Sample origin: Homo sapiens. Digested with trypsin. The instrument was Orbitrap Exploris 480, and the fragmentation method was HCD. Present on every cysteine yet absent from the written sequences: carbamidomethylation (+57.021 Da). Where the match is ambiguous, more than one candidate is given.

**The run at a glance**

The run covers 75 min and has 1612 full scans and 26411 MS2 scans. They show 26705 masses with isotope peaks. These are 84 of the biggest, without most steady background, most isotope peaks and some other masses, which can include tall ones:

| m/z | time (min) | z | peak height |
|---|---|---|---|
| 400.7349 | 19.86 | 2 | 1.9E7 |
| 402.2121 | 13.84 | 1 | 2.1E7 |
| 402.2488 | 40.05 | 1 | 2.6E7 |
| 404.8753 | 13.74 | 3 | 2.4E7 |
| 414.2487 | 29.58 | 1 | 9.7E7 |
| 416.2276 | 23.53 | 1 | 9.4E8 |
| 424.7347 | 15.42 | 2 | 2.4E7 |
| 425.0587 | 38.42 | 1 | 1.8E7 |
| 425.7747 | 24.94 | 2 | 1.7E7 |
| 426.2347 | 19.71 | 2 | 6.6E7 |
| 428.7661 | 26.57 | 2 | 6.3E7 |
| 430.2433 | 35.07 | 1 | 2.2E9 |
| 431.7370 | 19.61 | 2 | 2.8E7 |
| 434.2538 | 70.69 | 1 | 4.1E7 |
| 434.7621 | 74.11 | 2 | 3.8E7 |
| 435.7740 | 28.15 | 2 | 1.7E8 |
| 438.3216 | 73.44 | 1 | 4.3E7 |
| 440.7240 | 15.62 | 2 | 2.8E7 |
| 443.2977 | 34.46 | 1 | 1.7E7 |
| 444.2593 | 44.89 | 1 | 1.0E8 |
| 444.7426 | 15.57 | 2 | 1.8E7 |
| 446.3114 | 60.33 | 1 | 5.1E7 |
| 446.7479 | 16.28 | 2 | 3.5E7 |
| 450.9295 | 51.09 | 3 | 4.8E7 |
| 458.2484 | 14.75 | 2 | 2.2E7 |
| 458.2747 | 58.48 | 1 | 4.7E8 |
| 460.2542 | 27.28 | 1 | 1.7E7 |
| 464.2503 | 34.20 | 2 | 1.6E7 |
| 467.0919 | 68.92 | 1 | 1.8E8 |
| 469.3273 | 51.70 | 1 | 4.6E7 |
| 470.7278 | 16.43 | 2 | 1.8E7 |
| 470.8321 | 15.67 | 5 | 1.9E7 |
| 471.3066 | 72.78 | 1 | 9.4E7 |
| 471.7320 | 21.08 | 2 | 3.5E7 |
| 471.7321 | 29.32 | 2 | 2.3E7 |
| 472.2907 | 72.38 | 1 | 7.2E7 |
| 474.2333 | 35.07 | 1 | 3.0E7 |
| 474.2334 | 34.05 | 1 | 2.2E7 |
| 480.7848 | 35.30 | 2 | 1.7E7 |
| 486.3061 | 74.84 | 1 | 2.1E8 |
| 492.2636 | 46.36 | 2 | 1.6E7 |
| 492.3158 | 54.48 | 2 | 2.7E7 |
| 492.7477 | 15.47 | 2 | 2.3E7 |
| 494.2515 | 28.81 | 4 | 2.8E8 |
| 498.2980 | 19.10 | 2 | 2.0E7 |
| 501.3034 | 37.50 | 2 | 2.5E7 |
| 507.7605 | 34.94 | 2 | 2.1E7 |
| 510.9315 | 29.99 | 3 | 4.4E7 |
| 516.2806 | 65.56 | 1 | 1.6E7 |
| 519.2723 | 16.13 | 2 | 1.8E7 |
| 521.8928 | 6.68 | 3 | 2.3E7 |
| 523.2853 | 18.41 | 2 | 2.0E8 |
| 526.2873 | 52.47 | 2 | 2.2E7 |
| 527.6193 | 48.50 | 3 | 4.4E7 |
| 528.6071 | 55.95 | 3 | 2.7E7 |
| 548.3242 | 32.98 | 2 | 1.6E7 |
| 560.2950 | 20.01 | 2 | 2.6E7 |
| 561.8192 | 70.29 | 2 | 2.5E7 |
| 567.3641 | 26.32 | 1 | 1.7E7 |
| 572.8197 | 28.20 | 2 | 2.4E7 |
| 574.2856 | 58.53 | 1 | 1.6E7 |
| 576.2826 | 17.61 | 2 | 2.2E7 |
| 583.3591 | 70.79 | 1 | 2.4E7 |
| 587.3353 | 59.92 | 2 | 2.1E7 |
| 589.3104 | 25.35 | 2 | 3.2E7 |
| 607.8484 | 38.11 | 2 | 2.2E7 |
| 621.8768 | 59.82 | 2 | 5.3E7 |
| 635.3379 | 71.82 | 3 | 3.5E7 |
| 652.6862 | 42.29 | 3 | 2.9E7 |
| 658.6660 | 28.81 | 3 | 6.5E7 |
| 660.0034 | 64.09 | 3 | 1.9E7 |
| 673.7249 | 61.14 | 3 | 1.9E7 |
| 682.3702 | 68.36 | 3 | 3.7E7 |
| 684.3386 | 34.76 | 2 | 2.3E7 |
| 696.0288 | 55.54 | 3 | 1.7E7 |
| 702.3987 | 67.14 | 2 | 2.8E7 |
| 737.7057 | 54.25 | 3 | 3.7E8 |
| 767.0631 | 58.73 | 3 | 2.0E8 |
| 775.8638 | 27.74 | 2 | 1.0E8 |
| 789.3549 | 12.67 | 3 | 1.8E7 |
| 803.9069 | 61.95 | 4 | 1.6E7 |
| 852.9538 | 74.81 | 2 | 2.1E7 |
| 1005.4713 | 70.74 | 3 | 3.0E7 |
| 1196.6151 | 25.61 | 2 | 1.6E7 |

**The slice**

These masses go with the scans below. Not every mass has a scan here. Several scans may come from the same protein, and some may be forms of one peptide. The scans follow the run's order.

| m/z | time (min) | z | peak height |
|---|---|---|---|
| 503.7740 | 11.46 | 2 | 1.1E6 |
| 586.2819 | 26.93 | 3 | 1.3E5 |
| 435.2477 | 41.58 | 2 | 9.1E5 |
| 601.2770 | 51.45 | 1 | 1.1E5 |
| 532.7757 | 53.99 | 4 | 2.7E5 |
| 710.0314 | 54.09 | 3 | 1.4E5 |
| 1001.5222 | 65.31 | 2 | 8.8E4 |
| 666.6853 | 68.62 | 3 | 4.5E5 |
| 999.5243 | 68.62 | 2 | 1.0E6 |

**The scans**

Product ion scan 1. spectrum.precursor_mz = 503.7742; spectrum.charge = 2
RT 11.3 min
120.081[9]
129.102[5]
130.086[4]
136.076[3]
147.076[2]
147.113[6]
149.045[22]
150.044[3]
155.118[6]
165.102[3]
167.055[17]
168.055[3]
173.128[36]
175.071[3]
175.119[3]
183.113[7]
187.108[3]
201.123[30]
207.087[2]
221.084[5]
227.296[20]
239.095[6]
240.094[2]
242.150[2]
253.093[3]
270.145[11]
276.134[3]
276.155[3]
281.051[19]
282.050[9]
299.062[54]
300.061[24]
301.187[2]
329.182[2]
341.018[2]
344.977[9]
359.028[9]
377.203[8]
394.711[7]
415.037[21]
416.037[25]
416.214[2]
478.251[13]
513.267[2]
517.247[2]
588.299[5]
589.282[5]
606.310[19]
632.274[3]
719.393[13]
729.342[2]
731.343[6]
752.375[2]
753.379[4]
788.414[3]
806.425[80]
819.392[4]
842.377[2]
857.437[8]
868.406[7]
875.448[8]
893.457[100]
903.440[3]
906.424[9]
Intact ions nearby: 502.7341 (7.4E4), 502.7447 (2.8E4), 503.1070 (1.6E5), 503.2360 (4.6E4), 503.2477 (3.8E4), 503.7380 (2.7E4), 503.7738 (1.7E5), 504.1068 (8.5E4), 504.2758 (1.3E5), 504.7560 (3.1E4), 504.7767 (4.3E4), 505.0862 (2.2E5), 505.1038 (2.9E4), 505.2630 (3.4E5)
ID: ISSLQTTEK [99%]
From: Integrin alpha-V (ITGAV, P06756)
Ions assigned: y1 = 147.113, y2 = 276.155, y3 = 377.203, y4 = 478.251, y5 = 606.310, y6 = 719.393, y7 = 806.425, y8 = 893.457, b2 = 201.123, y1-H2O = 129.102, y1-NH3 = 130.086, y5-H2O = 588.299, y5-NH3 = 589.282, y7-H2O = 788.414, y7-H2O^2 = 394.711, y8-H2O = 875.448, b2-H2O = 183.113, b3-H2O = 270.145, a2 = 173.128, internal SS-CO = 147.076, internal SS = 175.071, internal LQ = 242.150, internal SLQ = 329.182, internal SSLQ = 416.214

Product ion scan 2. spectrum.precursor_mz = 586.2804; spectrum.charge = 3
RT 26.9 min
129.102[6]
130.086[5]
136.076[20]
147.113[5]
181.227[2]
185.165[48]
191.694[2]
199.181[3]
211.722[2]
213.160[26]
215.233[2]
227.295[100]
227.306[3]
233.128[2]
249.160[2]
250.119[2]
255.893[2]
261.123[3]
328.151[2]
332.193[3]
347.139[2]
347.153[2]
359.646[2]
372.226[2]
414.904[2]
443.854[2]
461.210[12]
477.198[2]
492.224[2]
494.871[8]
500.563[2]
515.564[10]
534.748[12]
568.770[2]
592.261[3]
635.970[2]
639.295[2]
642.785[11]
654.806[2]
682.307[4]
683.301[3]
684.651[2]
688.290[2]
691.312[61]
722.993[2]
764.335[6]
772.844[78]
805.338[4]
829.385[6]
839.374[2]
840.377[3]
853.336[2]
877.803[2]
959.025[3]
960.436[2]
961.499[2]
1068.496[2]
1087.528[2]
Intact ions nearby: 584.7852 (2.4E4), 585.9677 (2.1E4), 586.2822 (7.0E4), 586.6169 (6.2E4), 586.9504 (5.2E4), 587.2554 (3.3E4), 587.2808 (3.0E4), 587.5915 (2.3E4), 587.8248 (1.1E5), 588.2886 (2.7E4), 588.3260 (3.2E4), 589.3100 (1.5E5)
ID: VIYPTDSRGEFCGQK [99%]
From: Choline transporter-like protein 2 (SLC44A2, Q8IWA5)
Ions assigned: y1 = 147.113, y3 = 332.193, y4 = 492.224, y5 = 639.295, y9 = 1068.496, y9^2 = 534.748, y10^2 = 592.261, y11^2 = 642.785, y12^2 = 691.312, y12^3 = 461.210, y13^2 = 772.844, y13^3 = 515.564, y14^2 = 829.385, b2 = 213.160, y1-H2O = 129.102, y1-NH3 = 130.086, y12-H2O^2 = 682.307, y13-NH3^2 = 764.335, a2 = 185.165, internal YP-CO = 233.128, internal YP = 261.123, internal YPTD = 477.198, imm. Y = 136.076

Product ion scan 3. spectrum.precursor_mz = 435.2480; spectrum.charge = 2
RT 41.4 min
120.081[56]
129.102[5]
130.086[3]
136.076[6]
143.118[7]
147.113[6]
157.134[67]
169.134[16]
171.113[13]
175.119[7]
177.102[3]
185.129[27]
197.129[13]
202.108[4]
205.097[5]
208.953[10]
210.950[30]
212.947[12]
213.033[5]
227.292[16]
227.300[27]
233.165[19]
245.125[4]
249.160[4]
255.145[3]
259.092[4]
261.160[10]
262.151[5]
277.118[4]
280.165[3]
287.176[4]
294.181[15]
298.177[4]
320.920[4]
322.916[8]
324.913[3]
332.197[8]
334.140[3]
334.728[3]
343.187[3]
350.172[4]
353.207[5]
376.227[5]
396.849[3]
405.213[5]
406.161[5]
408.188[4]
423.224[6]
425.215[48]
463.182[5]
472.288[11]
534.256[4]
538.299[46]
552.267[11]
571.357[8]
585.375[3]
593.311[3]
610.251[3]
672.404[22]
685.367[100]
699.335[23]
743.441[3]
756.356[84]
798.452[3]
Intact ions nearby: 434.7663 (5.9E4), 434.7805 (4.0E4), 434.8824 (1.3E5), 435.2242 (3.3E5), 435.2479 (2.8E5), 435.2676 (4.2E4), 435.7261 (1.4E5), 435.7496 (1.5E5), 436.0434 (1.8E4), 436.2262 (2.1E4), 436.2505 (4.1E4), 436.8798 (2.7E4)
ID: ALFLYSR [99%]
From: Integrin alpha-V (ITGAV, P06756)
Ions assigned: y1 = 175.119, y2 = 262.151, y3 = 425.215, y4 = 538.299, y5 = 685.367, y5^2 = 343.187, y6 = 798.452, b2 = 185.129, b3 = 332.197, y2-NH3 = 245.125, y3-NH3 = 408.188, a2 = 157.134, internal LF-CO = 233.165, internal LF = 261.160, imm. F = 120.081, imm. Y = 136.076

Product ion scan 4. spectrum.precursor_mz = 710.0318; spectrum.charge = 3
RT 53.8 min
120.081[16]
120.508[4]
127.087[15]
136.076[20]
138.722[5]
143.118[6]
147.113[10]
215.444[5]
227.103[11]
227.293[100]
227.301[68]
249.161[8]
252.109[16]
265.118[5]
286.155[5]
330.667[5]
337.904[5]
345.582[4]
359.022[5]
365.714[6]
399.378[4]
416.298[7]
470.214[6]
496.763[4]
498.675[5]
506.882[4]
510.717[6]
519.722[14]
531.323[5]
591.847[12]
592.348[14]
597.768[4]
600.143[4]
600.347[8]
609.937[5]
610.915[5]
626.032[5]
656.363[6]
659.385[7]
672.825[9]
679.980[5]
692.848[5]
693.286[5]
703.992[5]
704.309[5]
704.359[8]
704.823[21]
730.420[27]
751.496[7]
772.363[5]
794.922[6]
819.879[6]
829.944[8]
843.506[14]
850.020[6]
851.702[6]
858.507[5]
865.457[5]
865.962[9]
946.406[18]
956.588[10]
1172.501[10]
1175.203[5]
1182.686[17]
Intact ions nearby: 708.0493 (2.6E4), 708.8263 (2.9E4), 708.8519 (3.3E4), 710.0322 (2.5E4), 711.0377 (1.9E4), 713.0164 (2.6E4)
ID: GGHFAAFEEPELLAQDIRK [99%]
From: Epoxide hydrolase 1 (EPHX1, P07099)
Ions assigned: y1 = 147.113, y3 = 416.298, y4 = 531.323, y5 = 659.385, y6 = 730.420, y6^2 = 365.714, y7 = 843.506, y8 = 956.588, y10 = 1182.686, y10^2 = 591.847, y11^2 = 656.363, y14^2 = 829.944, y15^2 = 865.457, b3 = 252.109, b5 = 470.214, b9 = 946.406, b11 = 1172.501, p-NH3^3 = 704.359, imm. F = 120.081, y10^2 M+1 = 592.348, y15^2 M+1 = 865.962

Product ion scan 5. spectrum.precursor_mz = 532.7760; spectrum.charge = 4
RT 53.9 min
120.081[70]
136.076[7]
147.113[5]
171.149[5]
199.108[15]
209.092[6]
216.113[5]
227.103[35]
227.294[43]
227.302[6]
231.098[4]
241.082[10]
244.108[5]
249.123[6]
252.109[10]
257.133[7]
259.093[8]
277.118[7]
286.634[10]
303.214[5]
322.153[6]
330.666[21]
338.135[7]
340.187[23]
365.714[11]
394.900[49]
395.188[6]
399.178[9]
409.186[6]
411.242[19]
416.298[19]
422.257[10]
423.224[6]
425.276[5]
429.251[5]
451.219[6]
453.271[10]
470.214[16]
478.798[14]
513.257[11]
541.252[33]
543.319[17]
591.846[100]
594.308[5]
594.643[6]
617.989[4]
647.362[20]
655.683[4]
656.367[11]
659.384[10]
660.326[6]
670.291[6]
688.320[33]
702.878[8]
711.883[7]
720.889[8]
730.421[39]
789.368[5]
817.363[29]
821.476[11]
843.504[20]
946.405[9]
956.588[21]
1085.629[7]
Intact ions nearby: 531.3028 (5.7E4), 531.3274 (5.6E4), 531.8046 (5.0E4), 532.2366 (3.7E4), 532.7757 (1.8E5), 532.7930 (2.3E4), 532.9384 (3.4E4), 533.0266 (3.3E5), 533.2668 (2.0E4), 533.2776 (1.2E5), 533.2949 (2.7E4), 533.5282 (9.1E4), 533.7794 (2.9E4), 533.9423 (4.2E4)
Same neutral mass as scan 4, in a different charge state and at about the same time. Shared peaks include that scan's y3, y5, y6, y6^2, y7, y8, y10^2 and y11^2.
ID: GGHFAAFEEPELLAQDIRK [99%]
From: Epoxide hydrolase 1 (EPHX1, P07099)
Ions assigned: y1 = 147.113, y2 = 303.214, y3 = 416.298, y5 = 659.384, y6 = 730.421, y6^2 = 365.714, y7 = 843.504, y7^2 = 422.257, y8 = 956.588, y8^2 = 478.798, y9 = 1085.629, y9^2 = 543.319, y10^2 = 591.846, y10^3 = 394.900, y11^2 = 656.367, y12^2 = 720.889, b3 = 252.109, b4 = 399.178, b5 = 470.214, b6 = 541.252, b7 = 688.320, b8 = 817.363, b8^2 = 409.186, b9 = 946.405, y11-H2O^2 = 647.362, y12-H2O^2 = 711.883, a6 = 513.257, a7 = 660.326, a8 = 789.368, internal EP-CO = 199.108, internal EP-H2O = 209.092, internal EP = 227.103, internal EE-CO = 231.098, internal EE-H2O = 241.082, internal FE-CO = 249.123, internal EE = 259.093, internal FE = 277.118, internal PEL = 340.187, internal PELL = 453.271, imm. F = 120.081

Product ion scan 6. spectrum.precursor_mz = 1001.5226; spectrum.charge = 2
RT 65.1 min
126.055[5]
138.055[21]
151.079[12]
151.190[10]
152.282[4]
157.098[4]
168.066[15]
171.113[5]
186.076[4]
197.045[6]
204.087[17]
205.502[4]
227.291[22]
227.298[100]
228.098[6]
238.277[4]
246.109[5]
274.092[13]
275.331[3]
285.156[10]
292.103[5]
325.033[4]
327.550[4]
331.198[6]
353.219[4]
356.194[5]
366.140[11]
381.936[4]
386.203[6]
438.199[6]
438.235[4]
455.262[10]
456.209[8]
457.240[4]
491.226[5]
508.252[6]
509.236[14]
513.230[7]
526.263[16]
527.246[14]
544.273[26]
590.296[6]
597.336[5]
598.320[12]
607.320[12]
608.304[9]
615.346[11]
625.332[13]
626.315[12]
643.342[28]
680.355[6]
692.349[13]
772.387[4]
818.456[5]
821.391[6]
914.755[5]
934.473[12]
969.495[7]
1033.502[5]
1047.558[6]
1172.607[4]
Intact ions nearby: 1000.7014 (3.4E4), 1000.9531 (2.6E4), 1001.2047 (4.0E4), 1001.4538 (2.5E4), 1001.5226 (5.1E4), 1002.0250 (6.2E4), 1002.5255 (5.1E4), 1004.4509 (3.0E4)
ID: STGLNAVPSQILEGQW(kyn)AAR [35%] or something else [65%]
From: Integrin alpha-V (ITGAV, P06756), if the peptide is right
Ions assigned: y6 = 692.349, y7 = 821.391, y8 = 934.473, y9 = 1047.558, y12^2 = 680.355, b3 = 246.109, b6 = 544.273, b7 = 643.342, b3-H2O = 228.098, b5-NH3 = 456.209, b6-H2O = 526.263, b6-NH3 = 527.246, b7-H2O = 625.332, b7-NH3 = 626.315, a7 = 615.346, internal GLN = 285.156, internal GLNA = 356.194, internal TGLN = 386.203

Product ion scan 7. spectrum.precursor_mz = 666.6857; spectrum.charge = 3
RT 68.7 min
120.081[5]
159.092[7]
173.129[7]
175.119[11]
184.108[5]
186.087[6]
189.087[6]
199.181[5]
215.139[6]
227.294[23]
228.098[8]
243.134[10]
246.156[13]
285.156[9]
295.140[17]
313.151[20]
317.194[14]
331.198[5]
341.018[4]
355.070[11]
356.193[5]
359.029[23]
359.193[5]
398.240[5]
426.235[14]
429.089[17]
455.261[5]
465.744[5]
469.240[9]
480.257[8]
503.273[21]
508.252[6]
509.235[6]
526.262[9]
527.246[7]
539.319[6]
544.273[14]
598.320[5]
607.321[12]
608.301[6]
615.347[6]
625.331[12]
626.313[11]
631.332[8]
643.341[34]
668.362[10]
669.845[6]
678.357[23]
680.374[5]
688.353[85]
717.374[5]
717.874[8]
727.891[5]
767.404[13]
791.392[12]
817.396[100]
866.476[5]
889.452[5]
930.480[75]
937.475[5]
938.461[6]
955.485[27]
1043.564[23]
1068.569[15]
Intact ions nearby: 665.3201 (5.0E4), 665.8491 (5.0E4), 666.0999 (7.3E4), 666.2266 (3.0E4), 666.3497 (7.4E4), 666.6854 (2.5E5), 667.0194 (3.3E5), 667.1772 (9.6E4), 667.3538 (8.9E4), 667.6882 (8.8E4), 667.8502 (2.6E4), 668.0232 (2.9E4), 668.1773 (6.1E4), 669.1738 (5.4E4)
ID: STGLNAVPSQILEGQWAAR [99%]
From: Integrin alpha-V (ITGAV, P06756)
Ions assigned: y1 = 175.119, y2 = 246.156, y3 = 317.194, y4 = 503.273, y5 = 631.332, y6 = 688.353, y7 = 817.396, y8 = 930.480, y8^2 = 465.744, y9 = 1043.564, y12^2 = 678.357, y13^2 = 727.891, b2 = 189.087, b4 = 359.193, b6 = 544.273, b7 = 643.341, b10 = 955.485, b11 = 1068.569, y12-NH3^2 = 669.845, b3-H2O = 228.098, b6-H2O = 526.262, b6-NH3 = 527.246, b7-H2O = 625.331, b7-NH3 = 626.313, b10-H2O = 937.475, b10-NH3 = 938.461, a4 = 331.198, a7 = 615.347, internal NA = 186.087, internal LE-CO = 215.139, internal LE = 243.134, internal GLN = 285.156, internal PSQ-H2O = 295.140, internal PSQ = 313.151, internal GLNA = 356.193, internal LNAV = 398.240, internal PSQI = 426.235, internal PSQIL = 539.319, internal PSQILE = 668.362, imm. W = 159.092

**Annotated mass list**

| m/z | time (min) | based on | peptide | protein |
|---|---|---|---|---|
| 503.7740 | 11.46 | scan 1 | ISSLQTTEK | ITGAV |
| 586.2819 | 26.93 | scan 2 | VIYPTDSRGEFCGQK | SLC44A2 |
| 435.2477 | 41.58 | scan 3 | ALFLYSR | ITGAV |
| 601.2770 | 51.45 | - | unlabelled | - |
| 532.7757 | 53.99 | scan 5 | GGHFAAFEEPELLAQDIRK | EPHX1 |
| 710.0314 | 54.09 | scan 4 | GGHFAAFEEPELLAQDIRK | EPHX1 |
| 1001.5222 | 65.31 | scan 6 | STGLNAVPSQILEGQW(kyn)AAR (only a guess) | ITGAV, if the peptide is right |
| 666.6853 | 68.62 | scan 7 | STGLNAVPSQILEGQWAAR | ITGAV |
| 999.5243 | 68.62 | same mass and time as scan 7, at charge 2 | STGLNAVPSQILEGQWAAR | ITGAV |

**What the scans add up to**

- Scans 1, 3 and 7: 3 peptides of Integrin alpha-V (ITGAV, P06756). These scans cover residues 410-428, 541-547 and 865-873 of its 1048 residues. Scan 6 may belong here too.